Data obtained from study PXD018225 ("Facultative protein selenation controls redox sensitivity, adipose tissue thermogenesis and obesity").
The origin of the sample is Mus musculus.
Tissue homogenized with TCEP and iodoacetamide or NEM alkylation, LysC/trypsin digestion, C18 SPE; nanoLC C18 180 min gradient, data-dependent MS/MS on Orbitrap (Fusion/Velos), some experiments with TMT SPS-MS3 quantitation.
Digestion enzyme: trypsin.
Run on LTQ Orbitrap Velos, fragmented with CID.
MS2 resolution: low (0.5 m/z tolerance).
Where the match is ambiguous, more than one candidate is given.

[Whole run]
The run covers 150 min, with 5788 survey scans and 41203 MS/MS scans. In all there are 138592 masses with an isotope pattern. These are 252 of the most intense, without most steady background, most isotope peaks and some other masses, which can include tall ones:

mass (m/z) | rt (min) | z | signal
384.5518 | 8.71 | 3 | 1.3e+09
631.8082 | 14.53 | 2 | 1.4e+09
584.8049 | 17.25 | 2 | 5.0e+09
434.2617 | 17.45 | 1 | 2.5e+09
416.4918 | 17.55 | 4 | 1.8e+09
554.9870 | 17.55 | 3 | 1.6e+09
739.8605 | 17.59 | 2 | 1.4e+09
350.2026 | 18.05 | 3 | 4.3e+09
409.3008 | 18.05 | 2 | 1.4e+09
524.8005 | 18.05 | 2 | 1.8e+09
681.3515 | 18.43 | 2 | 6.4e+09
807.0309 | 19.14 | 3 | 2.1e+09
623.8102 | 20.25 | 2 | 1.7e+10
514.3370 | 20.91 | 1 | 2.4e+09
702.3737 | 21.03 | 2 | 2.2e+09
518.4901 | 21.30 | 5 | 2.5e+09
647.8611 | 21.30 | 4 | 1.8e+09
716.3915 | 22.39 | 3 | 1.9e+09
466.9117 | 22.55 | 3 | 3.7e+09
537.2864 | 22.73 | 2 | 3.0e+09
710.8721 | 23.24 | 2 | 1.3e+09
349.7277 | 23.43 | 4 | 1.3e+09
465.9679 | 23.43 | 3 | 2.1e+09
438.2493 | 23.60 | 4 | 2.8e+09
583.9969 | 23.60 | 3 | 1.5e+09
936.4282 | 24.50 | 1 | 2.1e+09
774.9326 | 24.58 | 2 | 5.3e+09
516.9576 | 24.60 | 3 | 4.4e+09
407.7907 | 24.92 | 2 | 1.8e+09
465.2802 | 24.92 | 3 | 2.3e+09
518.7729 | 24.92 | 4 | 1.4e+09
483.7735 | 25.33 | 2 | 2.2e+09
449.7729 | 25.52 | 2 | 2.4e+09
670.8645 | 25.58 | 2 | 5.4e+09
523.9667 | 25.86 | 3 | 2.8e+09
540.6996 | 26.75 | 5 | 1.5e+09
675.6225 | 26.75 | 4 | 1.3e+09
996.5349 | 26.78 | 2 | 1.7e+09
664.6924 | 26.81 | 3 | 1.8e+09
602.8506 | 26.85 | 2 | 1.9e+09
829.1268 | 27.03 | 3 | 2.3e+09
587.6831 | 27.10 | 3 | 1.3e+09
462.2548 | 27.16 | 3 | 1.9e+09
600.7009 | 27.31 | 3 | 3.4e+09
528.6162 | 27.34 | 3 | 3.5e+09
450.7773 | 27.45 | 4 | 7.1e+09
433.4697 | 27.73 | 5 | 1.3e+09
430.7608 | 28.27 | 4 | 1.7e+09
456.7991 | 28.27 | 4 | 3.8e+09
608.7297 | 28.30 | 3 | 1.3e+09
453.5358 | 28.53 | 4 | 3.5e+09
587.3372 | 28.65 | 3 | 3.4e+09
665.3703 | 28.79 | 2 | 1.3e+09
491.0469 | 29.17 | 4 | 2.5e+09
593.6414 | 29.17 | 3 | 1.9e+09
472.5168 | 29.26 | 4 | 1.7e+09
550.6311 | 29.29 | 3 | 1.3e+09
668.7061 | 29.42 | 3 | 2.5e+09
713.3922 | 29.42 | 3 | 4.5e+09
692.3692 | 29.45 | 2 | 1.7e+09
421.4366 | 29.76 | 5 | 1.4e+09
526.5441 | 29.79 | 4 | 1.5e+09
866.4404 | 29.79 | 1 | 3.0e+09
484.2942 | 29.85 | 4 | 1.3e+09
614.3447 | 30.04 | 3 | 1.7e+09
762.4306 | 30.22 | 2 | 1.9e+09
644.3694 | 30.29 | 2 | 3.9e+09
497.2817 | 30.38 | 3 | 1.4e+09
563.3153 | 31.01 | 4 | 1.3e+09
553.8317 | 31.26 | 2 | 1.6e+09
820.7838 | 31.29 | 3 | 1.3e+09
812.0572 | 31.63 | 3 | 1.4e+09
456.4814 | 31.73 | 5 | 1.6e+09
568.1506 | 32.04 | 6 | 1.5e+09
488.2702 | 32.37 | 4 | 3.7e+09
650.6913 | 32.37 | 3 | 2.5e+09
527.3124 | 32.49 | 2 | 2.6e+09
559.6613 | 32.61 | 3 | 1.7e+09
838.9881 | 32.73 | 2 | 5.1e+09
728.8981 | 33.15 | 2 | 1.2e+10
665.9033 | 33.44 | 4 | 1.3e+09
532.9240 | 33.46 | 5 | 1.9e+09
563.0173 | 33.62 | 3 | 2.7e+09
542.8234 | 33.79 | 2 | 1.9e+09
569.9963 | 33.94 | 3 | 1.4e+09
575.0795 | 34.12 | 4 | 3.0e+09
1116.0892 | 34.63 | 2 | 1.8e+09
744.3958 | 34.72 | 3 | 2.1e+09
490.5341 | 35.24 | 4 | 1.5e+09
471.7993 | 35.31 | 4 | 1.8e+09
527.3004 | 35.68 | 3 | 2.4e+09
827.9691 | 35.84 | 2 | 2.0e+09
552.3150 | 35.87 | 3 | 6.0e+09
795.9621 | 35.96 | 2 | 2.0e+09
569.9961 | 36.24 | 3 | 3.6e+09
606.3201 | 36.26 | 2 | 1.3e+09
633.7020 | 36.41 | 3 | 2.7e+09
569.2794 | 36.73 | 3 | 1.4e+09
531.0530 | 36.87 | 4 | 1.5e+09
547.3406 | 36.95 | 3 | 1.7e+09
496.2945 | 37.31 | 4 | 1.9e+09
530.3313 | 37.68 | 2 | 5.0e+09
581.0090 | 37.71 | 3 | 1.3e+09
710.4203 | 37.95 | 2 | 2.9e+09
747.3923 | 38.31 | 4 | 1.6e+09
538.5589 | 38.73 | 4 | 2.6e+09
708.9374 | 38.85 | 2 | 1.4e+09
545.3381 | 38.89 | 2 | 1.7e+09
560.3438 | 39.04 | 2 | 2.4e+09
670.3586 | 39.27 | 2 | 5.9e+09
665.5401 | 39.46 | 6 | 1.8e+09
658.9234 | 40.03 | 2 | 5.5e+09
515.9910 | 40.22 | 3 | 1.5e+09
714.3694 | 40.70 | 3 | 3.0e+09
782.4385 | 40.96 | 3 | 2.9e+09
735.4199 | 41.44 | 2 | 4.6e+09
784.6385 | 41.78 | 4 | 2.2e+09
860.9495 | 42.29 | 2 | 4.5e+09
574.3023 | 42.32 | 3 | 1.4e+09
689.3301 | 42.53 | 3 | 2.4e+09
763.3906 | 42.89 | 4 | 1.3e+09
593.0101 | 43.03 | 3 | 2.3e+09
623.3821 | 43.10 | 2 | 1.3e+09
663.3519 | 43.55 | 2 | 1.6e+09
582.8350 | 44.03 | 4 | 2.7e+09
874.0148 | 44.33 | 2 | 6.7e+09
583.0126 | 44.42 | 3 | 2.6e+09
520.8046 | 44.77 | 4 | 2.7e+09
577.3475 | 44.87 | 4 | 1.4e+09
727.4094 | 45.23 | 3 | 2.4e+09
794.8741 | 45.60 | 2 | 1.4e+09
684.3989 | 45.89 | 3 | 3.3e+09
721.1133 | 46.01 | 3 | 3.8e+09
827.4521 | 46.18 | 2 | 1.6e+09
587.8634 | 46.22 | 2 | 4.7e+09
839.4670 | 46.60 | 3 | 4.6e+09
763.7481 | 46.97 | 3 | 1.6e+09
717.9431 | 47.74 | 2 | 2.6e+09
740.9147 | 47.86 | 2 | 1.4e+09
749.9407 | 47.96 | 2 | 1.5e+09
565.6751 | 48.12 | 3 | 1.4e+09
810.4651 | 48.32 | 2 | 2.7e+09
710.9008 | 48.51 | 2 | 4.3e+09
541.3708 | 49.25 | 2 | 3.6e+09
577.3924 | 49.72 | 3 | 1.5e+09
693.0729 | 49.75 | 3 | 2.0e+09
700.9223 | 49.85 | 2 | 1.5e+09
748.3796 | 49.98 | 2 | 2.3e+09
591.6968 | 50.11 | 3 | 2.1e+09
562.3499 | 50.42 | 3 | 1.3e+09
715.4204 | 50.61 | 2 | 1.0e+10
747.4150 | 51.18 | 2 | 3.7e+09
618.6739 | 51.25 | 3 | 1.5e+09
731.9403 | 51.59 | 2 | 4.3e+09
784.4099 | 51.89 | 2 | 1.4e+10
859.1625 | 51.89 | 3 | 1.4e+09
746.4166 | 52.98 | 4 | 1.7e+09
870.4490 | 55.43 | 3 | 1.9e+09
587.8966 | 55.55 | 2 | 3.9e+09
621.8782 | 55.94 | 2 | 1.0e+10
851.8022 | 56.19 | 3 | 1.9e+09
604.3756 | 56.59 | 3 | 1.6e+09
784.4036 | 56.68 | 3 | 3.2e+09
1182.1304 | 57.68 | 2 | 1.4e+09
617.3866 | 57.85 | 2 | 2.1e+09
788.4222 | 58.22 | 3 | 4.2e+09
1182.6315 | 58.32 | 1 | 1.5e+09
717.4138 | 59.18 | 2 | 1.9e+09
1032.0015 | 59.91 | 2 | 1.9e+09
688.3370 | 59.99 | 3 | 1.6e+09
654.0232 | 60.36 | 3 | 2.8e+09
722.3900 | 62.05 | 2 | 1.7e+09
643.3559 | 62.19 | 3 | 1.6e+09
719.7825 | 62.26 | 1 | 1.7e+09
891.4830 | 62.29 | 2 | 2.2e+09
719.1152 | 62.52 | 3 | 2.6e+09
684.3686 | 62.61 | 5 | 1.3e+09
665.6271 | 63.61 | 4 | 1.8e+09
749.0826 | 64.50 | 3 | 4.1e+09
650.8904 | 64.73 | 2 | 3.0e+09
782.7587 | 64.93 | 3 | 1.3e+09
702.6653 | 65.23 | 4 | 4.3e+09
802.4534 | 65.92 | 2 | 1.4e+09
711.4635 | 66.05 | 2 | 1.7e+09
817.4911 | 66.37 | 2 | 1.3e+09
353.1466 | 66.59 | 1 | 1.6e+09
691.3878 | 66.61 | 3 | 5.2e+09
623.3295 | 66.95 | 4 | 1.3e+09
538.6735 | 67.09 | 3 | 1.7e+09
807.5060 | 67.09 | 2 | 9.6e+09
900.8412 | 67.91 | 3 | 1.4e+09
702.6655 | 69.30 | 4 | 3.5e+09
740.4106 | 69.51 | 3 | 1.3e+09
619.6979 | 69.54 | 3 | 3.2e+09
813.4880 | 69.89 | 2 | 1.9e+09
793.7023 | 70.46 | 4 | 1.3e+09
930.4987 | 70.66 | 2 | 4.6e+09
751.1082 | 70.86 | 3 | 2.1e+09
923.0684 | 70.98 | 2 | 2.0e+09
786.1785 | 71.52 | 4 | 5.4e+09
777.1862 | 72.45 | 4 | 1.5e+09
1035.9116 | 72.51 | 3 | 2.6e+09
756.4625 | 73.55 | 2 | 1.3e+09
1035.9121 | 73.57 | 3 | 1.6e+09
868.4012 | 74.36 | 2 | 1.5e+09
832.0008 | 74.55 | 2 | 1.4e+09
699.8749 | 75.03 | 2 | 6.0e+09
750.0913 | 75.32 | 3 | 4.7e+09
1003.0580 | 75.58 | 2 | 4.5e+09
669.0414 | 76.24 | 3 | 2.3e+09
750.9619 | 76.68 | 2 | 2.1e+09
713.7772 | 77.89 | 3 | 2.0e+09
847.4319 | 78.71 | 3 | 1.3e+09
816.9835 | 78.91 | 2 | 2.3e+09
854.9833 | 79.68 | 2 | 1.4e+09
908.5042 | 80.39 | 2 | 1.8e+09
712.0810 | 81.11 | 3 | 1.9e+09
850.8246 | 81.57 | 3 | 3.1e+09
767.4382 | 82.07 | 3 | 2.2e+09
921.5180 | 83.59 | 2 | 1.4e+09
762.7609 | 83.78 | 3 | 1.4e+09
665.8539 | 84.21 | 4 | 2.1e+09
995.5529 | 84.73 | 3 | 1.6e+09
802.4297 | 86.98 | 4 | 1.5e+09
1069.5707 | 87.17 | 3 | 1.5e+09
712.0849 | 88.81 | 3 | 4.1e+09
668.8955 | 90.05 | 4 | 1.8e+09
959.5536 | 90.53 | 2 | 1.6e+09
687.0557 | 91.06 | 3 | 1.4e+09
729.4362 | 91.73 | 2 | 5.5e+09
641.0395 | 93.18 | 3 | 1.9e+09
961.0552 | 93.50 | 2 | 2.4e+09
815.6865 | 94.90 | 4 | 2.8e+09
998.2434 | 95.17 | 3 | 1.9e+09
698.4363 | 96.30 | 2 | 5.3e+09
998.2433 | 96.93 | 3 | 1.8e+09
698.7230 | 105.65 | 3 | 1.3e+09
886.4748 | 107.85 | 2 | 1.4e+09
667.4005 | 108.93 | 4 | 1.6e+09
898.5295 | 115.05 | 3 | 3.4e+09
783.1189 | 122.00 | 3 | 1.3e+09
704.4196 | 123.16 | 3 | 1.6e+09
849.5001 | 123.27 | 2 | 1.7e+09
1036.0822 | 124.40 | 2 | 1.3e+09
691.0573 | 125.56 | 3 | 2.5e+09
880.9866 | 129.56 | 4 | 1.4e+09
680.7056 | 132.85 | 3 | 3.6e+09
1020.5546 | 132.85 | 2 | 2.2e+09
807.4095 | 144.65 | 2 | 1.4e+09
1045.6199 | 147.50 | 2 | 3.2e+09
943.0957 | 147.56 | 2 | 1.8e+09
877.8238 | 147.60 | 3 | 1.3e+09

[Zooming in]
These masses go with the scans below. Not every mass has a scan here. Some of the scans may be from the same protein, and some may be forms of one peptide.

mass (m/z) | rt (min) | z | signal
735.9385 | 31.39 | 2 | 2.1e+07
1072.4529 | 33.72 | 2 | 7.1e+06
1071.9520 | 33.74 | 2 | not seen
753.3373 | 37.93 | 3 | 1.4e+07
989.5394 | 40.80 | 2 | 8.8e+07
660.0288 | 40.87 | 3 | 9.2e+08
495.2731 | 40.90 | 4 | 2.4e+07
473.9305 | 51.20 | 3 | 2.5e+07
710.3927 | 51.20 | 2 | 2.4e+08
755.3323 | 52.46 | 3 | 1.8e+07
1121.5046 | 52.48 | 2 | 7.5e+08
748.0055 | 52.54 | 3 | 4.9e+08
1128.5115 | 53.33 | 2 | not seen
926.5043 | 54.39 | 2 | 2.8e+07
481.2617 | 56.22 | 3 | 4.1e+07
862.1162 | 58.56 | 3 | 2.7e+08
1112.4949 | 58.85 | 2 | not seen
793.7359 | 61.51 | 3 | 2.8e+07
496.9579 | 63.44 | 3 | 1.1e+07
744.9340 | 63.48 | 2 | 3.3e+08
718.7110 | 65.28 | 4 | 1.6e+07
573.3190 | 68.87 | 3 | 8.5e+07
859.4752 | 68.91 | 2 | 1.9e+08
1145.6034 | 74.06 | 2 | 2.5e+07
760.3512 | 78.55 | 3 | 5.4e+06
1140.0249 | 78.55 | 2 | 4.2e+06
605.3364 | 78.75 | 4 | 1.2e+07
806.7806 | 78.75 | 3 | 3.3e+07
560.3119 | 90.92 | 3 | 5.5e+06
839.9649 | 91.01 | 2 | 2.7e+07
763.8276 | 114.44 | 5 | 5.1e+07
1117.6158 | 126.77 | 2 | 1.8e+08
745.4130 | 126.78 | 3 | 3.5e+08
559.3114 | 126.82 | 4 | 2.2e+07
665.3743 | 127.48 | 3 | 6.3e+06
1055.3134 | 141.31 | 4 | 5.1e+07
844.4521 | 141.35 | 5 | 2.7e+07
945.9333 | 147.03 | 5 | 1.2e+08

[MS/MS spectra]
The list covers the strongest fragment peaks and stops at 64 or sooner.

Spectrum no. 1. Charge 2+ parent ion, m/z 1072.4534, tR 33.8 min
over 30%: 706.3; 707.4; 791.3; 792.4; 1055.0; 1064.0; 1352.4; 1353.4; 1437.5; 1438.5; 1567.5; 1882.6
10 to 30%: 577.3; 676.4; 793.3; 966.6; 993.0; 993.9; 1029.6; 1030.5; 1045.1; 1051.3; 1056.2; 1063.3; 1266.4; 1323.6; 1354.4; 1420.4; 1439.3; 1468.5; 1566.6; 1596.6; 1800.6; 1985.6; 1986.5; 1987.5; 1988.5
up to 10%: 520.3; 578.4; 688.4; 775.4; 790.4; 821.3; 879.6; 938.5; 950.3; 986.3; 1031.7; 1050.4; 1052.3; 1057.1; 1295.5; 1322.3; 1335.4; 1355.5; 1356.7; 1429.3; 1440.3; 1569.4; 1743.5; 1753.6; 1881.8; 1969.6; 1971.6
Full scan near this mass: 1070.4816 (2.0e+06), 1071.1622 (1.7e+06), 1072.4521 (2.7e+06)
Likeliest peptide: (tmt)-NGFQ(deam)DSSC(nem)EDEWESR
ID confidence: 65%
Lower-ranked matches: (tmt)-N(deam)GFQDSSC(nem)EDEWESR - 20%; something unlisted - 15%
Marked peaks for the first candidate: 520.3 is a3; 577.3 is y4; 578.4 is y4 iso1; 688.4 is y5-H2O; 706.3 is y5; 775.4 is b5-NH3; 821.3 is y6; 879.6 is b6; 950.3 is y7; 1063.3 is precursor-H2O^2; 1295.5 is a9; 1323.6 is b9; 1335.4 is y10-NH3; 1352.4 is y10; 1420.4 is b10-H2O; 1438.5 is b10; 1567.5 is b11; 1596.6 is y12; 1753.6 is b12; 1800.6 is y14; 1882.6 is b13; 1969.6 is b14

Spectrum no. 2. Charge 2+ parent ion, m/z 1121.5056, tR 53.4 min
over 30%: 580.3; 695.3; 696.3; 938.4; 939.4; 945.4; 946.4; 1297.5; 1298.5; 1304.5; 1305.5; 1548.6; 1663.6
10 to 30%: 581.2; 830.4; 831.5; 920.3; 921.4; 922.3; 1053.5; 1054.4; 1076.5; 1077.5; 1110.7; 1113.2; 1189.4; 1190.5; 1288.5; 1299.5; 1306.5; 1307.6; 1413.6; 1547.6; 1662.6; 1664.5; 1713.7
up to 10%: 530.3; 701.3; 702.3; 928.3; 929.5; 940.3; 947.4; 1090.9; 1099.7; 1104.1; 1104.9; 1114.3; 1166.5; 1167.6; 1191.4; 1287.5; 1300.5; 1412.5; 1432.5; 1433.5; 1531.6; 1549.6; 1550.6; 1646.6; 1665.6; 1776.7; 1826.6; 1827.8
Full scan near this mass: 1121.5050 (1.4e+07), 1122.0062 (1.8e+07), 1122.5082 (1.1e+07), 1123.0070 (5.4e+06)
Likeliest peptide: (tmt)-WNGNEDMIDQDDLYER
ID confidence: 99%
Lower-ranked matches: none
Marked peaks: 530.3 is b2; 580.3 is y4; 581.2 is y4 iso1; 695.3 is y5; 701.3 is b4; 830.4 is b5; 920.3 is y7-H2O; 921.4 is y7-NH3; 922.3 is y7-NH3 iso1; 928.3 is b6-NH3; 938.4 is y7; 945.4 is b6; 1053.5 is y8; 1076.5 is b7; 1077.5 is b7 iso1; 1113.2 is precursor-NH3^2; 1166.5 is y9; 1167.6 is y9 iso1; 1189.4 is b8; 1190.5 is b8 iso1; 1287.5 is b9-NH3; 1297.5 is y10; 1304.5 is b9; 1412.5 is y11; 1432.5 is b10; 1547.6 is b11; 1662.6 is b12; 1826.6 is y15; 1827.8 is y15 iso1

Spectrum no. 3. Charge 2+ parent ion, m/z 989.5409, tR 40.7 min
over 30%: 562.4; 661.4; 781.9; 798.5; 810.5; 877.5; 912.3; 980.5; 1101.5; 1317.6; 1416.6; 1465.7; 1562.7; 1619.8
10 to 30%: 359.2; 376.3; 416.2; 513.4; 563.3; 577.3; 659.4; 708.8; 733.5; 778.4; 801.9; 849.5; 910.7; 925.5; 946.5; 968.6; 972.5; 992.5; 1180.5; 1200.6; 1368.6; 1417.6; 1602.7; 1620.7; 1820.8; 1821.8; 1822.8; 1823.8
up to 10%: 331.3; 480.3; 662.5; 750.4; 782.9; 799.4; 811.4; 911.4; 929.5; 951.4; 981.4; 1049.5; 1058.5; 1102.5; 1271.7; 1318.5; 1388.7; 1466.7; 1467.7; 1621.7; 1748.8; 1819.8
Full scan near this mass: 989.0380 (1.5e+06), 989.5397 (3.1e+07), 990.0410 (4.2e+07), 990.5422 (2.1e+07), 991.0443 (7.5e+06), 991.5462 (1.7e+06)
Likeliest peptide: (tmt)-EGPPPAVDGMHVWK(tmt)
ID confidence: 99%
Lower-ranked matches: none
Marked peaks: 331.3 is a1; 359.2 is b1 or y1-NH3; 376.3 is y1; 416.2 is b2; 513.4 is b3; 562.4 is y2; 563.3 is y2 iso1; 659.4 is b11^2; 661.4 is y3; 662.5 is y3 iso1; 708.8 is b12^2; 733.5 is y11^2; 750.4 is a6; 778.4 is b6; 781.9 is y12^2; 798.5 is y4; 799.4 is y4 iso1; 810.5 is y13^2; 877.5 is b7; 911.4 is y5-H2O; 929.5 is y5; 980.5 is precursor-H2O^2; 992.5 is b8; 1049.5 is b9; 1101.5 is y7; 1102.5 is y7 iso1; 1180.5 is b10; 1200.6 is y8; 1271.7 is y9; 1317.6 is b11; 1318.5 is b11 iso1; 1368.6 is y10; 1388.7 is a12; 1416.6 is b12; 1417.6 is b12 iso1; 1465.7 is y11; 1466.7 is y11 iso1; 1562.7 is y12; 1602.7 is b13; 1619.8 is y13; 1620.7 is y13 iso1

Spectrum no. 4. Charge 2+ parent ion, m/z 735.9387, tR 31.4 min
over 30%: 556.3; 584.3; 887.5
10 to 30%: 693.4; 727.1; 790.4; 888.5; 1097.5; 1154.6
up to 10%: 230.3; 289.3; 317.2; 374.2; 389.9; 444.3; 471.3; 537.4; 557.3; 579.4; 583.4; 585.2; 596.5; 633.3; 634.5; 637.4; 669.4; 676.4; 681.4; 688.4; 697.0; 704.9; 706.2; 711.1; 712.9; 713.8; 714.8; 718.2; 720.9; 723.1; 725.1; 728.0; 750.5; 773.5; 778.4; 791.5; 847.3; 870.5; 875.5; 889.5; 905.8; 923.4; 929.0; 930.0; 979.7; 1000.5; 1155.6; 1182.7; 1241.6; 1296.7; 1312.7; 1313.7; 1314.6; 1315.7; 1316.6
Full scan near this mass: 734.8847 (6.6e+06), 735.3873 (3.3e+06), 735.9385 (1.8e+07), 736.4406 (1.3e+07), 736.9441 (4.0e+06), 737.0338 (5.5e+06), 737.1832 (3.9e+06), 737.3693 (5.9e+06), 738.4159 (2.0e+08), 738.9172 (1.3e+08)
Likeliest peptide: (tmt)-SGPLPPPPPINR
ID confidence: 99%
Lower-ranked matches: none
Marked peaks: 317.2 is b1; 374.2 is b2; 444.3 is y8^2; 471.3 is b3; 556.3 is a4; 584.3 is b4; 585.2 is b4 iso1; 596.5 is y5; 676.4 is y6-NH3; 681.4 is b5; 693.4 is y6; 727.1 is precursor-H2O^2; 750.5 is a6; 773.5 is y7-NH3; 778.4 is b6; 790.4 is y7; 791.5 is y7 iso1; 870.5 is y8-NH3; 875.5 is b7; 887.5 is y8; 888.5 is y8 iso1; 1000.5 is y9; 1097.5 is y10; 1154.6 is y11; 1155.6 is y11 iso1; 1182.7 is b10; 1296.7 is b11

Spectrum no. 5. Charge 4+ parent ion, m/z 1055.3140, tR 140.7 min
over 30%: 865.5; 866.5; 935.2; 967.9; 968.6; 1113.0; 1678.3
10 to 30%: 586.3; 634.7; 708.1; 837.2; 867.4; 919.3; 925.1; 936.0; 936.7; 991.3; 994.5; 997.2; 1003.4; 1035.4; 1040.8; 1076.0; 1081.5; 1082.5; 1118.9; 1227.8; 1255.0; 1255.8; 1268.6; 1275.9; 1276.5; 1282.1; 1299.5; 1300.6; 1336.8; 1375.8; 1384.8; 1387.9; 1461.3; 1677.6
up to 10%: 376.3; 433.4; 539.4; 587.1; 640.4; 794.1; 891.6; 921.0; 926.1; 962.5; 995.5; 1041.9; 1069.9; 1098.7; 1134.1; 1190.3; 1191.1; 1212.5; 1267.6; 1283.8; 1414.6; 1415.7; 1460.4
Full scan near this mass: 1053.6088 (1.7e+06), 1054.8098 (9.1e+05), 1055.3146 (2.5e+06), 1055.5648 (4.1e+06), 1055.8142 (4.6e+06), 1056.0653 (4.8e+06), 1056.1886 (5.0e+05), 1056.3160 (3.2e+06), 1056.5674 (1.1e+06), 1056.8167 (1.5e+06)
Likeliest peptide: (tmt)-DQIPSPGLMVFPK(tmt)PQTALEYTFSMSEPQTYK(tmt)
ID confidence: 99%
Lower-ranked matches: none
Marked peaks: 376.3 is y1; 433.4 is y5^2; 539.4 is y2; 586.3 is b3; 587.1 is b3 iso1; 640.4 is y3; 865.5 is y5; 866.5 is y5 iso1; 935.2 is b13^2; 994.5 is y6; 995.5 is y6 iso1; 1081.5 is y7; 1082.5 is y7 iso1; 1190.3 is b18^2; 1212.5 is y8; 1255.0 is b19^2; 1267.6 is b10; 1299.5 is y9; 1414.6 is b11; 1415.7 is b11 iso1; 1460.4 is b22^2; 1677.6 is b26^2

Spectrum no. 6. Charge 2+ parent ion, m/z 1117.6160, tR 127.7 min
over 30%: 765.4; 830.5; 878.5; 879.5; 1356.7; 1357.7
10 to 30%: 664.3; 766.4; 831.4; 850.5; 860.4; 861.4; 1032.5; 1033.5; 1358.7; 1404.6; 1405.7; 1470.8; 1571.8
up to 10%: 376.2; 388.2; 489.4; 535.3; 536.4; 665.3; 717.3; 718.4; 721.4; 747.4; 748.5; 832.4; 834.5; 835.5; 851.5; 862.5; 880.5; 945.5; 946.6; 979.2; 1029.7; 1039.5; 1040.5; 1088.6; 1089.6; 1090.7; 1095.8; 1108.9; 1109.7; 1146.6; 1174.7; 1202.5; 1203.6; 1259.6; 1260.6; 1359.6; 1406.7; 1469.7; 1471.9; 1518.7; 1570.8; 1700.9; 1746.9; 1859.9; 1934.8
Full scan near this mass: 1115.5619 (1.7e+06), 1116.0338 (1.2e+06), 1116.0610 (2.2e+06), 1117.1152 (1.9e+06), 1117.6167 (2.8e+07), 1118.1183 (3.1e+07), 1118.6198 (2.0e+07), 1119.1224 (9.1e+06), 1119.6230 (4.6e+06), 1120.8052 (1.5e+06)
Likeliest peptide: (tmt)-ASFETLPNISDLC(nem)LK(tmt)
ID confidence: 99%
Lower-ranked matches: none
Marked peaks: 376.2 is y1; 388.2 is b2; 489.4 is y2; 535.3 is b3; 664.3 is b4; 665.3 is b4 iso1; 717.3 is y3; 747.4 is b5-H2O; 748.5 is b5-H2O iso1; 765.4 is b5; 766.4 is b5 iso1; 830.5 is y4; 831.4 is y4 iso1; 850.5 is a6 or y12^2; 860.4 is b6-H2O; 878.5 is b6; 879.5 is b6 iso1; 945.5 is y5; 946.6 is y5 iso1; 1032.5 is y6; 1033.5 is y6 iso1; 1089.6 is b8; 1090.7 is b8 iso1; 1108.9 is precursor-H2O^2; 1174.7 is a9; 1202.5 is b9; 1259.6 is y8; 1356.7 is y9; 1404.6 is b11; 1469.7 is y10; 1570.8 is y11

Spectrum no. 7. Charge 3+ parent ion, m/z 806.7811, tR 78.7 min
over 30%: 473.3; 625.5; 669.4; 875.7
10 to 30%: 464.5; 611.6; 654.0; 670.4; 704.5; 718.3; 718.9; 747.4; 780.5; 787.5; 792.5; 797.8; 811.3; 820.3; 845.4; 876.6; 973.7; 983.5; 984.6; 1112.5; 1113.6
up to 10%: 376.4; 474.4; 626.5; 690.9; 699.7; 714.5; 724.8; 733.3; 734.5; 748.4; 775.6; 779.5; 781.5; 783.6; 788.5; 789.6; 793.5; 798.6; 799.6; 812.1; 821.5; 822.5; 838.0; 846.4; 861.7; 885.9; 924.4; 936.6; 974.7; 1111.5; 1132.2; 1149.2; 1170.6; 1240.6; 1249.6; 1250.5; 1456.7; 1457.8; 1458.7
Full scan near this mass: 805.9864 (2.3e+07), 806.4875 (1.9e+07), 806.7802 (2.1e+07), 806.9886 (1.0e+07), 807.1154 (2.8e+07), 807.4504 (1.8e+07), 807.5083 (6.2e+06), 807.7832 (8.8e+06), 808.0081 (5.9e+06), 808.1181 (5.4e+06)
Likeliest peptide: (tmt)-QENLMPAVHWWQPVPK(tmt)
ID confidence: 99%
Lower-ranked matches: none
Marked peaks: 376.4 is y1; 473.3 is y2; 474.4 is y2 iso1; 625.5 is b9^2; 654.0 is y8^2; 669.4 is y4; 670.4 is y4 iso1; 718.3 is b10^2; 780.5 is y5-NH3; 781.5 is y5-NH3 iso1; 787.5 is y11^2; 811.3 is b11^2; 845.4 is b5; 846.4 is b5 iso1; 875.7 is b12^2; 973.7 is b14^2; 983.5 is y6; 984.6 is y6 iso1; 1112.5 is b8; 1113.6 is b8 iso1; 1249.6 is b9; 1250.5 is b9 iso1

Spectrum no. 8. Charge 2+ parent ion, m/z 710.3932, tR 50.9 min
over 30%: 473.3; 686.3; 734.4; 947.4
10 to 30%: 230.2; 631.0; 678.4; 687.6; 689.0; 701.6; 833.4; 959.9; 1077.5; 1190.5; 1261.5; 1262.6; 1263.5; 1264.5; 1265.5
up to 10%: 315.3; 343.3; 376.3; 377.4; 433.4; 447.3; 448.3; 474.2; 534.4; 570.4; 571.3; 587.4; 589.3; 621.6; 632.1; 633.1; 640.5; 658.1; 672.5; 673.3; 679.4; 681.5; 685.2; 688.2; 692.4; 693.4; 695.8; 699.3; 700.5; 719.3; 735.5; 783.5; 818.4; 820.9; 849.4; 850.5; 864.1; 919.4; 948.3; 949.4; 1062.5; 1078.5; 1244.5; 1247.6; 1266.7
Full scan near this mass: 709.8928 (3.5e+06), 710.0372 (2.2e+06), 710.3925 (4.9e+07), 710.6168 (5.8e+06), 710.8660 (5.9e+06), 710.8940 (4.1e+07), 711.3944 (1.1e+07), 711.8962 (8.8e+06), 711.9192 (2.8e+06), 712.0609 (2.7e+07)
Likeliest peptide: (tmt)-LC(nem)DFNPK(tmt)
ID confidence: 99%
Lower-ranked matches: none
Marked peaks: 315.3 is a1; 343.3 is b1; 376.3 is y1; 473.3 is y2; 474.2 is y2 iso1; 570.4 is y3-NH3; 571.3 is b2; 587.4 is y3; 686.3 is b3; 701.6 is precursor-H2O^2; 734.4 is y4; 735.5 is y4 iso1; 833.4 is b4; 849.4 is y5; 850.5 is y5 iso1; 919.4 is a5; 947.4 is b5; 948.3 is b5 iso1; 1077.5 is y6; 1078.5 is y6 iso1

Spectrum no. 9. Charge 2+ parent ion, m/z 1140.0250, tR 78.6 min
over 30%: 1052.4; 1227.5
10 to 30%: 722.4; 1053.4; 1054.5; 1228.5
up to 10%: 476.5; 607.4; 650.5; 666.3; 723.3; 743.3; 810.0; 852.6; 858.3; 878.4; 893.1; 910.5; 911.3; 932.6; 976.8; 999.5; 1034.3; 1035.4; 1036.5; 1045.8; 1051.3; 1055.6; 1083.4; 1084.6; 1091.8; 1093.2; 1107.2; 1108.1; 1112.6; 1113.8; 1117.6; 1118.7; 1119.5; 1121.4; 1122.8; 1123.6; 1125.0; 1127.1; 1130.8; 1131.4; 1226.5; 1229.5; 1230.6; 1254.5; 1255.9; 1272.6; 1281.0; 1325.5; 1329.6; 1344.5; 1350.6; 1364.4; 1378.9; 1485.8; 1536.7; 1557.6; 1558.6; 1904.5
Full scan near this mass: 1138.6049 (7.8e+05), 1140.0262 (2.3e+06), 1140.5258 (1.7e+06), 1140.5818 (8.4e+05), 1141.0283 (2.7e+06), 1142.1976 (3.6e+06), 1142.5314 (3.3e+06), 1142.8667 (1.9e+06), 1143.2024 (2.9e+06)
Likeliest peptide: (tmt)-FVMDGGYLDPPDNC(nem)PER
ID confidence: 99%
Lower-ranked matches: none
Marked peaks: 722.4 is b4 or y11^2; 743.3 is y5; 858.3 is y6; 999.5 is b7; 1034.3 is y8-H2O; 1052.4 is y8; 1053.4 is y8 iso1; 1112.6 is b8; 1227.5 is b9; 1228.5 is b9 iso1; 1536.7 is b12; 1557.6 is y13; 1558.6 is y13 iso1

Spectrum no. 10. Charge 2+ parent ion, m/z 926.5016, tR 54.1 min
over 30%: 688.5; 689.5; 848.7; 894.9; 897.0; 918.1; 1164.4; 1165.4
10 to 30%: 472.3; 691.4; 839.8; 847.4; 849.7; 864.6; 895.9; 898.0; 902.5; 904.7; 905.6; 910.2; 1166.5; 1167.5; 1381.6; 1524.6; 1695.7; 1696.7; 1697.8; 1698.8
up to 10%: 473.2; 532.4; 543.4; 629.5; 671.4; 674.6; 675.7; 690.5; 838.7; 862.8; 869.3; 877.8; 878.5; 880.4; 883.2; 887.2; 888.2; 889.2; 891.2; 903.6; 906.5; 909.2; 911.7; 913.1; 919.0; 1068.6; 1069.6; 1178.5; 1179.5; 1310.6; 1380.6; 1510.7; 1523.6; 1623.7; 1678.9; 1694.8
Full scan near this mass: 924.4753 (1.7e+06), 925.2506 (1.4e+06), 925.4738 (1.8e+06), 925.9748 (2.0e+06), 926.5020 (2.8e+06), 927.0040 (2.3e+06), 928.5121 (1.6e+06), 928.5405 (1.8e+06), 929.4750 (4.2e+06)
Likeliest peptide: (tmt)-LEAMC(nem)FDGVK(tmt)R
ID confidence: 99%
Lower-ranked matches: none
Marked peaks: 472.3 is b2; 532.4 is y2; 543.4 is b3; 671.4 is y4-NH3; 674.6 is b4; 688.5 is y4; 839.8 is b10^2; 902.5 is b5; 903.6 is b5 iso1; 1164.4 is b7; 1178.5 is y7; 1380.6 is y9

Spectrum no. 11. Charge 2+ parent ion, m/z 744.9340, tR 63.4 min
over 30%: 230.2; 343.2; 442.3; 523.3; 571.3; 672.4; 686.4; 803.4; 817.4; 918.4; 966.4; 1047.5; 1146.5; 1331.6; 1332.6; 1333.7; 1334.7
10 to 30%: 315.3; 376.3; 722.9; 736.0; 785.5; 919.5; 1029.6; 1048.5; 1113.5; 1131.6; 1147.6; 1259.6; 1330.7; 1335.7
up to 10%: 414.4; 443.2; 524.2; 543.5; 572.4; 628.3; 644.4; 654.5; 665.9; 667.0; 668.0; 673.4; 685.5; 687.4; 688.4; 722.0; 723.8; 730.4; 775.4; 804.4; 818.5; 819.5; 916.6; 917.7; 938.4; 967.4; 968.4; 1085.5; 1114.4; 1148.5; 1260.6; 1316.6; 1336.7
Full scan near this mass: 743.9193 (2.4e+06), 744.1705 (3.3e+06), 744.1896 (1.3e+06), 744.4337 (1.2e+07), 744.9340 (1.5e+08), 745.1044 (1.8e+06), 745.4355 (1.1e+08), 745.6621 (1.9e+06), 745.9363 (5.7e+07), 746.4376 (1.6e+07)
Likeliest peptide: (tmt)-LVETMYFK(tmt)
ID confidence: 99%
Lower-ranked matches: none
Marked peaks: 315.3 is a1; 343.2 is b1; 376.3 is y1; 414.4 is a2; 442.3 is b2; 443.2 is b2 iso1; 523.3 is y2; 524.2 is y2 iso1; 543.5 is a3; 571.3 is b3; 572.4 is b3 iso1; 644.4 is a4; 654.5 is b4-H2O; 672.4 is b4; 673.4 is b4 iso1; 686.4 is y3; 687.4 is y3 iso1; 736.0 is precursor-H2O^2; 775.4 is a5; 785.5 is b5-H2O; 803.4 is b5; 804.4 is b5 iso1; 817.4 is y4; 818.5 is y4 iso1; 918.4 is y5; 919.5 is y5 iso1; 938.4 is a6; 966.4 is b6; 967.4 is b6 iso1; 1047.5 is y6; 1048.5 is y6 iso1; 1085.5 is a7; 1113.5 is b7; 1114.4 is b7 iso1; 1146.5 is y7; 1147.6 is y7 iso1

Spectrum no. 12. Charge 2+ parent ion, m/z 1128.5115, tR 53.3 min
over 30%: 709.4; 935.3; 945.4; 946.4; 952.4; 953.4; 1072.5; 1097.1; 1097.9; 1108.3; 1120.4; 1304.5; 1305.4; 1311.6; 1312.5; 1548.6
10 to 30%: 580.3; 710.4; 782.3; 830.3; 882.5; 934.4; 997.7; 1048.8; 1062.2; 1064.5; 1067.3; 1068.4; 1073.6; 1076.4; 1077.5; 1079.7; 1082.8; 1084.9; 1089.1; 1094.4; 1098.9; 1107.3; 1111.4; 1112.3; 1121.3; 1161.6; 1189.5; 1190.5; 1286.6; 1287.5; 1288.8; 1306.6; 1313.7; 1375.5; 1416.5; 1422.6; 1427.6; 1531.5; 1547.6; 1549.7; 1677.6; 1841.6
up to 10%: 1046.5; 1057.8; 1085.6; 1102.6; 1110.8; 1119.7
Likeliest peptide: none found

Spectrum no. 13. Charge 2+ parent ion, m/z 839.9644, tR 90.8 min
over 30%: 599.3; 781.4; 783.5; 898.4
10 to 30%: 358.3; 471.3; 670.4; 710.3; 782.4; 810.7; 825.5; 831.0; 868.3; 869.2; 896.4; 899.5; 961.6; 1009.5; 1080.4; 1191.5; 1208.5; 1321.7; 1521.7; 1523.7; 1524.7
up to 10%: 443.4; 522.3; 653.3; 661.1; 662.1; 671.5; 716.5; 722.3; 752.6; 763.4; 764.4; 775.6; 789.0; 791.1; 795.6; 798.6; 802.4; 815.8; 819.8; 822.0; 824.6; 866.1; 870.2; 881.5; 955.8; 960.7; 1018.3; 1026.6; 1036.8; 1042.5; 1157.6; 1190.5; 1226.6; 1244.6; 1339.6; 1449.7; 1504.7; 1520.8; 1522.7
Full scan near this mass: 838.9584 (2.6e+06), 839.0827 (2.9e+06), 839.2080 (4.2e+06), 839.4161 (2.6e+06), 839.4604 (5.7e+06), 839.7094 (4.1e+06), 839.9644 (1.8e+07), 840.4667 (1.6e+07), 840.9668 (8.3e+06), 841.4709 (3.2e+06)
Likeliest peptide: (tmt)-GALQAIDQMSLFR
ID confidence: 99%
Lower-ranked matches: none
Marked peaks: 358.3 is b2; 443.4 is a3; 471.3 is b3; 522.3 is y4; 599.3 is b4; 670.4 is b5; 671.5 is b5 iso1; 763.4 is y6-H2O; 764.4 is y6-NH3; 781.4 is y6; 782.4 is y6 iso1; 783.5 is b6; 831.0 is precursor-H2O^2; 881.5 is b7-NH3; 896.4 is y7; 898.4 is b7; 899.5 is b7 iso1; 1009.5 is y8; 1026.6 is b8; 1080.4 is y9; 1157.6 is b9; 1190.5 is y10-H2O; 1191.5 is y10-NH3; 1208.5 is y10; 1226.6 is b10-H2O; 1244.6 is b10; 1321.7 is y11; 1339.6 is b11-H2O; 1504.7 is b12

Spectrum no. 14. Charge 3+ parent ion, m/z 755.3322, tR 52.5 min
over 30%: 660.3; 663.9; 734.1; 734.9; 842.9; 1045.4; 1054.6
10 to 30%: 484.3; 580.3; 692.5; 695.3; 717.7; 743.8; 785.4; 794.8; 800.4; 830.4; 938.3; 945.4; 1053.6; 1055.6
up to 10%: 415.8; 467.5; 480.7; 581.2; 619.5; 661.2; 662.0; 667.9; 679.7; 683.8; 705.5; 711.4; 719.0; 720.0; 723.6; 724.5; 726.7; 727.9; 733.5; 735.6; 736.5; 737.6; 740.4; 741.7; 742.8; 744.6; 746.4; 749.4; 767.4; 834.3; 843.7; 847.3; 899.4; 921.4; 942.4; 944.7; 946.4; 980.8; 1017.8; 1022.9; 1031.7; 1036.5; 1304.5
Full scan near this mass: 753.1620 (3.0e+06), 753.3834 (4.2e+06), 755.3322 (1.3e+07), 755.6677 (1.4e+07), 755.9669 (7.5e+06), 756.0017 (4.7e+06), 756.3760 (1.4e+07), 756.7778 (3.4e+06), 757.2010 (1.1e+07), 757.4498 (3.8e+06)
Likeliest peptide: (tmt)-WNGNEDMIDQDDLYER and a sodium ion in place of a proton (+21.982 Da), position not fixed by the fragments
ID confidence: 40%
Lower-ranked matches: something unlisted - 60%
Marked peaks: 580.3 is y4; 581.2 is y4 iso1; 660.3 is y10^2; 663.9 is b9^2; 695.3 is y5; 717.7 is y11^2; 719.0 is b10-H2O^2; 727.9 is b10^2; 785.4 is b11^2; 830.4 is b5; 842.9 is b12^2; 899.4 is b13^2; 921.4 is y7-NH3; 938.3 is y7; 945.4 is b6; 946.4 is b6 iso1; 980.8 is b14^2; 1045.4 is b15^2

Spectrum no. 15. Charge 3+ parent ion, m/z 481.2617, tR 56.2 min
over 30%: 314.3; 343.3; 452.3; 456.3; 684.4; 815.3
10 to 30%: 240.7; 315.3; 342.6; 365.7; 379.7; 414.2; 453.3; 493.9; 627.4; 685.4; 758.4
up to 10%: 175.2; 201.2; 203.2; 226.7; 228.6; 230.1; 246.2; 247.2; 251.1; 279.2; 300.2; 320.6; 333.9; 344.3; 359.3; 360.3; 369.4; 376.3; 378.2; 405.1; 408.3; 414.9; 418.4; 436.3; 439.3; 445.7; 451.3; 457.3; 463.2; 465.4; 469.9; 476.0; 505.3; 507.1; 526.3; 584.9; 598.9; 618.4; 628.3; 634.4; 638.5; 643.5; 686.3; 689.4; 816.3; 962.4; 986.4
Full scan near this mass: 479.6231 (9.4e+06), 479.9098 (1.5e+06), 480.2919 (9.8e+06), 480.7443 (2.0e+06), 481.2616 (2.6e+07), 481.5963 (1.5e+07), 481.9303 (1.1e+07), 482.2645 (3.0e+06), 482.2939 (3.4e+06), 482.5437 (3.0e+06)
Likeliest peptide: (tmt)-IHFMC(nem)PLAR
ID confidence: 99%
Lower-ranked matches: none
Marked peaks: 175.2 is y1; 228.6 is y4^2; 240.7 is b2^2; 246.2 is y2; 314.3 is b3^2; 342.6 is y5^2; 359.3 is y3; 379.7 is b4^2; 408.3 is y6^2; 439.3 is y4-NH3; 452.3 is a2; 456.3 is y4; 457.3 is y4 iso1; 493.9 is b5^2; 598.9 is b7^2; 627.4 is b3; 628.3 is b3 iso1; 634.4 is b8^2; 684.4 is y5; 685.4 is y5 iso1; 758.4 is b4; 815.3 is y6; 816.3 is y6 iso1; 962.4 is y7; 986.4 is b5

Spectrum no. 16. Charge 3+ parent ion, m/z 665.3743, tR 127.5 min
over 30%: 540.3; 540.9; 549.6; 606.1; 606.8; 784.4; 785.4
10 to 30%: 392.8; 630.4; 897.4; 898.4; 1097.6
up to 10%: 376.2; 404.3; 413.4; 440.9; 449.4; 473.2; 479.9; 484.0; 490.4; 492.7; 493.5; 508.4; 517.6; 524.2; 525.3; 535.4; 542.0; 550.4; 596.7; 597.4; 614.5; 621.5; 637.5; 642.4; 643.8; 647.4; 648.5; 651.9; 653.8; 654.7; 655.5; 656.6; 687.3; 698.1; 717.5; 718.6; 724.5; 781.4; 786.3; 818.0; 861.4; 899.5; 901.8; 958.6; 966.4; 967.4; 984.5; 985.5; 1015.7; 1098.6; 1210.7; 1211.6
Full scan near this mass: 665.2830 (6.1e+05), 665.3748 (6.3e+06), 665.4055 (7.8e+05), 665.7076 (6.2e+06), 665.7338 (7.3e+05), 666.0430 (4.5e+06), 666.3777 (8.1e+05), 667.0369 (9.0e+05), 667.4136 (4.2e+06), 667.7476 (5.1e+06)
Likeliest peptide: (tmt)-ALQLC(nem)TLLPYYSVR
ID confidence: 99%
Lower-ranked matches: none
Marked peaks: 392.8 is y6^2; 524.2 is y4; 540.3 is b7-H2O^2; 549.6 is b7^2; 606.1 is b8^2; 687.3 is y5; 784.4 is y6; 785.4 is y6 iso1; 897.4 is y7; 898.4 is y7 iso1; 984.5 is b6; 1097.6 is b7; 1098.6 is b7 iso1; 1210.7 is b8; 1211.6 is b8 iso1

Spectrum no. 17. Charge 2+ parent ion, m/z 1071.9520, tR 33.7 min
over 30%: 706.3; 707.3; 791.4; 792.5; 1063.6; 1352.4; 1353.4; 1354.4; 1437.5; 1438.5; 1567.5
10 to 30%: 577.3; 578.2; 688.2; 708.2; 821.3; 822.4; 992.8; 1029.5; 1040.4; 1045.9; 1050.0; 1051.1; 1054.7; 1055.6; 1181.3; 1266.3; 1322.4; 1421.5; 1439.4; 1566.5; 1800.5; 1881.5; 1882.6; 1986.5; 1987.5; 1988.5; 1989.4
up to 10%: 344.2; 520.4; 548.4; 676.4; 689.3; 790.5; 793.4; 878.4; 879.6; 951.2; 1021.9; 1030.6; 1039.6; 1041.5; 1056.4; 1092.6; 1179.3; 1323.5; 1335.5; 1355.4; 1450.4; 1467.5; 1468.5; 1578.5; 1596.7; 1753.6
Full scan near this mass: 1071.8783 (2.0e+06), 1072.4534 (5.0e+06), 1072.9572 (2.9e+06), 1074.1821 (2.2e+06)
Likeliest peptide: (tmt)-NGFQDSSC(nem)EDEWESR
ID confidence: 99%
Lower-ranked matches: none
Marked peaks: 344.2 is b1; 520.4 is a3; 548.4 is b3; 577.3 is y4; 676.4 is b4; 688.2 is y5-H2O; 706.3 is y5; 791.4 is b5; 792.5 is b5 iso1; 821.3 is y6; 878.4 is b6; 1322.4 is b9; 1323.5 is b9 iso1; 1335.5 is y10-NH3; 1352.4 is y10; 1437.5 is b10; 1450.4 is y11-NH3; 1467.5 is y11; 1566.5 is b11; 1578.5 is y12-NH3

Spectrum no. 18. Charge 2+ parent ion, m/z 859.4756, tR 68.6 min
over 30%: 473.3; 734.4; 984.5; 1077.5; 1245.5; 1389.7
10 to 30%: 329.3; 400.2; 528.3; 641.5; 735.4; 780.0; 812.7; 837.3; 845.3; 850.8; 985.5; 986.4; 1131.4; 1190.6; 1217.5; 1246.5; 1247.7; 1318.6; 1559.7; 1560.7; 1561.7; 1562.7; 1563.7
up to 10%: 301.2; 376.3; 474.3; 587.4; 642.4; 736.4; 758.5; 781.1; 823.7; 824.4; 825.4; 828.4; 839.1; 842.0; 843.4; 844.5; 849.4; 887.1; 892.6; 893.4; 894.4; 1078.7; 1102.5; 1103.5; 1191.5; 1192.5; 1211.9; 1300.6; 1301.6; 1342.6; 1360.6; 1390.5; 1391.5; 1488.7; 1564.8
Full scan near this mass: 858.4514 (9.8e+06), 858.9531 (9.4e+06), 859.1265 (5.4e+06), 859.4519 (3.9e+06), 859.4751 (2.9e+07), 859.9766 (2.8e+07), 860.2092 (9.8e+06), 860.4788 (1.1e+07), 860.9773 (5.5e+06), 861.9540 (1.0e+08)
Against scan 8, this peptide measures about 298.16 Da heavier. Shared peaks include scan 8's y1, y2, y3, y4, y5 and y6. Shifted by that mass: scan 8's b1 to 641.5 (b4 here), b3 to 984.5 (b6 here), b4 to 1131.4 (b7 here), b5 to 1245.5 (b8 here).
Likeliest peptide: (tmt)-VAQLC(nem)DFNPK(tmt)
ID confidence: 99%
Lower-ranked matches: none
Marked peaks: 301.2 is a1; 329.3 is b1; 376.3 is y1; 400.2 is b2; 473.3 is y2; 474.3 is y2 iso1; 528.3 is b3; 587.4 is y3; 641.5 is b4; 642.4 is b4 iso1; 734.4 is y4; 735.4 is y4 iso1; 849.4 is y5; 850.8 is precursor-H2O^2; 984.5 is b6; 985.5 is b6 iso1; 1077.5 is y6; 1103.5 is a7; 1131.4 is b7; 1190.6 is y7; 1191.5 is y7 iso1; 1245.5 is b8; 1246.5 is b8 iso1; 1300.6 is y8-H2O; 1301.6 is y8-NH3; 1318.6 is y8; 1342.6 is b9; 1389.7 is y9; 1390.5 is y9 iso1

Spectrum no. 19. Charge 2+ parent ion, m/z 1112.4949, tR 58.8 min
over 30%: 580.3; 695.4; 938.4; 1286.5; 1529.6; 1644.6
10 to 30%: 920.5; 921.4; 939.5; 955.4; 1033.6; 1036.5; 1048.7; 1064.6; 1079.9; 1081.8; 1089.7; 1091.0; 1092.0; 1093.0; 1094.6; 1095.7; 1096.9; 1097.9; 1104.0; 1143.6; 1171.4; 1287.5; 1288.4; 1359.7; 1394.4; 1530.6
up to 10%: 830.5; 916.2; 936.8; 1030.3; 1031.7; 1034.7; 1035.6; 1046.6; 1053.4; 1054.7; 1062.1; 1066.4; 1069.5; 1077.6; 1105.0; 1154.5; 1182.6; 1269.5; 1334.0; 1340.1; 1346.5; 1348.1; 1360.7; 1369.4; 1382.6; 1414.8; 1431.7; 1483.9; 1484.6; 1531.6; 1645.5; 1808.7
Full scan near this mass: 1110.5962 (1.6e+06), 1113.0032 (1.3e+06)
Likeliest peptide: (tmt)-WNGNED(-h2o)MIDQDDLYER
ID confidence: 35%
Lower-ranked matches: something unlisted - 65%
Marked peaks: 580.3 is y4; 695.4 is y5; 830.5 is b5; 920.5 is y7-H2O; 921.4 is y7-NH3; 938.4 is y7; 939.5 is y7 iso1; 1030.3 is a7; 1036.5 is y8-NH3; 1053.4 is y8; 1154.5 is b8-NH3; 1171.4 is b8; 1269.5 is b9-NH3; 1286.5 is b9; 1287.5 is b9 iso1; 1394.4 is y11; 1414.8 is b10; 1529.6 is b11; 1530.6 is b11 iso1; 1644.6 is b12; 1645.5 is b12 iso1; 1808.7 is y15

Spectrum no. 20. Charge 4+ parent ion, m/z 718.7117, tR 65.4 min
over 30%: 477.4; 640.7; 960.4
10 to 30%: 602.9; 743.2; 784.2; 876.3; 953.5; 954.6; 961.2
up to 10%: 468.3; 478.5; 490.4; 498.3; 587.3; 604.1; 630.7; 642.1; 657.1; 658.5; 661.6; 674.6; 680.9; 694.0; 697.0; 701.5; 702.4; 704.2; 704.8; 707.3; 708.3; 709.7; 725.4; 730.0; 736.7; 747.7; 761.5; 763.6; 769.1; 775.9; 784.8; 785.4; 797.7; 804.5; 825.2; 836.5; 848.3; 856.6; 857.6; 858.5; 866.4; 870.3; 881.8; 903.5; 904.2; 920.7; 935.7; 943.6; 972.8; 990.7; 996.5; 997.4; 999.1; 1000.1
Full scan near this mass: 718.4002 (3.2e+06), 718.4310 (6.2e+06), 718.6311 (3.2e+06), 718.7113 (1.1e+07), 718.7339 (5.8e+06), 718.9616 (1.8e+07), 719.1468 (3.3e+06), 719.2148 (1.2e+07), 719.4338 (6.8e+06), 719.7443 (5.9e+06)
Likeliest peptide: (tmt)-AK(tmt)RPLLVLGSQALLPPTPANK(tmt)
ID confidence: 98%
Lower-ranked matches: none
Marked peaks: 477.4 is y7^2; 490.4 is y2; 602.9 is b13^3; 640.7 is b14^3; 747.7 is b10^2; 856.6 is y6; 857.6 is y6 iso1; 953.5 is y7; 954.6 is y7 iso1; 960.4 is b14^2

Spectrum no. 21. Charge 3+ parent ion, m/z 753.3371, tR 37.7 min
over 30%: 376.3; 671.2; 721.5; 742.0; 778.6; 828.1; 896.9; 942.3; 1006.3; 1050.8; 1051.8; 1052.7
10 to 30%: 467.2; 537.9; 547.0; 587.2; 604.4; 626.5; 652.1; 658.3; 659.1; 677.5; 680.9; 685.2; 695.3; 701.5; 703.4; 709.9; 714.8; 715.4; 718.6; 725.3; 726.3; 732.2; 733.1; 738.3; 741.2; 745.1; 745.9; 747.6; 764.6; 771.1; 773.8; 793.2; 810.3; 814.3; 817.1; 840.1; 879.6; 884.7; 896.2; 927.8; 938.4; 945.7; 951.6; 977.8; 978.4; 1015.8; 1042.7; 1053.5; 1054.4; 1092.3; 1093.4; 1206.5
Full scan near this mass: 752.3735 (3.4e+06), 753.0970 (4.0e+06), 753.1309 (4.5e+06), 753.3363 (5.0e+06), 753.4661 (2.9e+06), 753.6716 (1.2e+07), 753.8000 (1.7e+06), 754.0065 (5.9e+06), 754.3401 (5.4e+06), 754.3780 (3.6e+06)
Compared with scan 2, this peptide measures about 15.99 Da heavier. The peaks in common include that scan's b4, y5 and y7. Moved by the same mass: scan 2's b7 to 1092.3.
Likeliest peptide: (tmt)-WNGNEDM(ox)IDQDDLYER
ID confidence: 90%
Lower-ranked matches: none
Marked peaks: 467.2 is y3; 587.2 is b3; 695.3 is y5; 701.5 is b4; 714.8 is y11^2; 747.6 is precursor-H2O^3; 810.3 is y6; 840.1 is b12^2; 896.9 is b13^2; 938.4 is y7; 1042.7 is b15^2; 1092.3 is b7

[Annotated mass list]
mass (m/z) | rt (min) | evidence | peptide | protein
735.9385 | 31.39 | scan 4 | (tmt)-SGPLPPPPPINR | Wipf1
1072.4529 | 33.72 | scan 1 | (tmt)-NGFQ(deam)DSSC(nem)EDEWESR (uncertain) | Wipf1
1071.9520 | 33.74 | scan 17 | (tmt)-NGFQDSSC(nem)EDEWESR | Wipf1
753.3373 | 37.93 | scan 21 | (tmt)-WNGNEDM(ox)IDQDDLYER | Pcyox1
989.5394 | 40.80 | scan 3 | (tmt)-EGPPPAVDGMHVWK(tmt) | Pcyox1
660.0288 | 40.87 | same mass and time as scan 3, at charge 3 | (tmt)-EGPPPAVDGMHVWK(tmt) | Pcyox1
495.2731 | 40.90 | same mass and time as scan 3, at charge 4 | (tmt)-EGPPPAVDGMHVWK(tmt) | Pcyox1
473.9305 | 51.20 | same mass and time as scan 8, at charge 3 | (tmt)-LC(nem)DFNPK(tmt) | Cltb (or a close relative)
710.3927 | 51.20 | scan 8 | (tmt)-LC(nem)DFNPK(tmt) | Cltb (or a close relative)
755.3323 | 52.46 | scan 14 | (tmt)-WNGNEDMIDQDDLYER with a sodium ion in place of a proton (+21.982 Da) (unlocalised) (only a guess) | Pcyox1, if the peptide is right
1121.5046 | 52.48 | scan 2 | (tmt)-WNGNEDMIDQDDLYER | Pcyox1
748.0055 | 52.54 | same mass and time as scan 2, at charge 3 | (tmt)-WNGNEDMIDQDDLYER | Pcyox1
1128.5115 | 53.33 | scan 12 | not assigned | -
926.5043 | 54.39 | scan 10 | (tmt)-LEAMC(nem)FDGVK(tmt)R | Eif1ax
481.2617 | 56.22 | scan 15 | (tmt)-IHFMC(nem)PLAR | Tex264
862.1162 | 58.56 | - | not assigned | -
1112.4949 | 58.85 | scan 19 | (tmt)-WNGNED(-h2o)MIDQDDLYER (only a guess) | Pcyox1, if the peptide is right
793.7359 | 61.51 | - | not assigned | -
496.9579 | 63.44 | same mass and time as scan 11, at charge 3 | (tmt)-LVETMYFK(tmt) | Tmem135
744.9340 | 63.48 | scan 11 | (tmt)-LVETMYFK(tmt) | Tmem135
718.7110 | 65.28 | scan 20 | (tmt)-AK(tmt)RPLLVLGSQALLPPTPANK(tmt) | Ilvbl
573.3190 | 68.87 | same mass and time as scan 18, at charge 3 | (tmt)-VAQLC(nem)DFNPK(tmt) | Cltb
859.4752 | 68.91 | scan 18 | (tmt)-VAQLC(nem)DFNPK(tmt) | Cltb
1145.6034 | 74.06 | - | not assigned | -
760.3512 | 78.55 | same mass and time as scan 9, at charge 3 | (tmt)-FVMDGGYLDPPDNC(nem)PER | Insr
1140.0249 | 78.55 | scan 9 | (tmt)-FVMDGGYLDPPDNC(nem)PER | Insr
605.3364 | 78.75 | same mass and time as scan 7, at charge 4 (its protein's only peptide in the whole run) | (tmt)-QENLMPAVHWWQPVPK(tmt) | Sumf2 (rests on one peptide)
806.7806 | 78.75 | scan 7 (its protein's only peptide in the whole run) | (tmt)-QENLMPAVHWWQPVPK(tmt) | Sumf2 (rests on one peptide)
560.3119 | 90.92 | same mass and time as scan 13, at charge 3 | (tmt)-GALQAIDQMSLFR | Ilvbl
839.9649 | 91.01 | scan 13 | (tmt)-GALQAIDQMSLFR | Ilvbl
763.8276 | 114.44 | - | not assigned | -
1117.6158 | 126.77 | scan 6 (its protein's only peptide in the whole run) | (tmt)-ASFETLPNISDLC(nem)LK(tmt) | Mtfr1l (rests on one peptide)
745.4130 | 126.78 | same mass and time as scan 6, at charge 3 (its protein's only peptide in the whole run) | (tmt)-ASFETLPNISDLC(nem)LK(tmt) | Mtfr1l (rests on one peptide)
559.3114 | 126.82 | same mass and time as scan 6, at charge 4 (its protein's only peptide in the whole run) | (tmt)-ASFETLPNISDLC(nem)LK(tmt) | Mtfr1l (rests on one peptide)
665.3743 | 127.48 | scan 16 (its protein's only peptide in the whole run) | (tmt)-ALQLC(nem)TLLPYYSVR | Dgke (rests on one peptide)
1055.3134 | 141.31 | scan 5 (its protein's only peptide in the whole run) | (tmt)-DQIPSPGLMVFPK(tmt)PQTALEYTFSMSEPQTYK(tmt) | Atp1b3 (rests on one peptide)
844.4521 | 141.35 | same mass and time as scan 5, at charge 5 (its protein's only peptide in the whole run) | (tmt)-DQIPSPGLMVFPK(tmt)PQTALEYTFSMSEPQTYK(tmt) | Atp1b3 (rests on one peptide)
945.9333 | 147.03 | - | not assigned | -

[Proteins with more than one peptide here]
- Scans 1, 4 and 17: 2 peptides of WAS/WASL-interacting protein family member 1 (Wipf1, Q8K1I7). These scans cover residues 366-377 and 429-443 of its 493 residues.
- Scans 2, 3 and 21: 2 peptides of Prenylcysteine oxidase 1 (Pcyox1, Q9CQF9). These scans cover residues 393-406 and 485-500 of its 505 residues. Scans 14 and 19 may belong here too.
- Scans 8 and 18: 2 peptides of Clathrin light chain B (Cltb, Q6IRU5). These scans cover residues 195-204 of its 229 residues. 1 of the peptides could also come from a close relative.
- Scans 13 and 20: 2 peptides of 2-hydroxyacyl-CoA lyase 2 (Ilvbl, Q8BU33). These scans cover residues 158-170 and 283-303 of its 632 residues.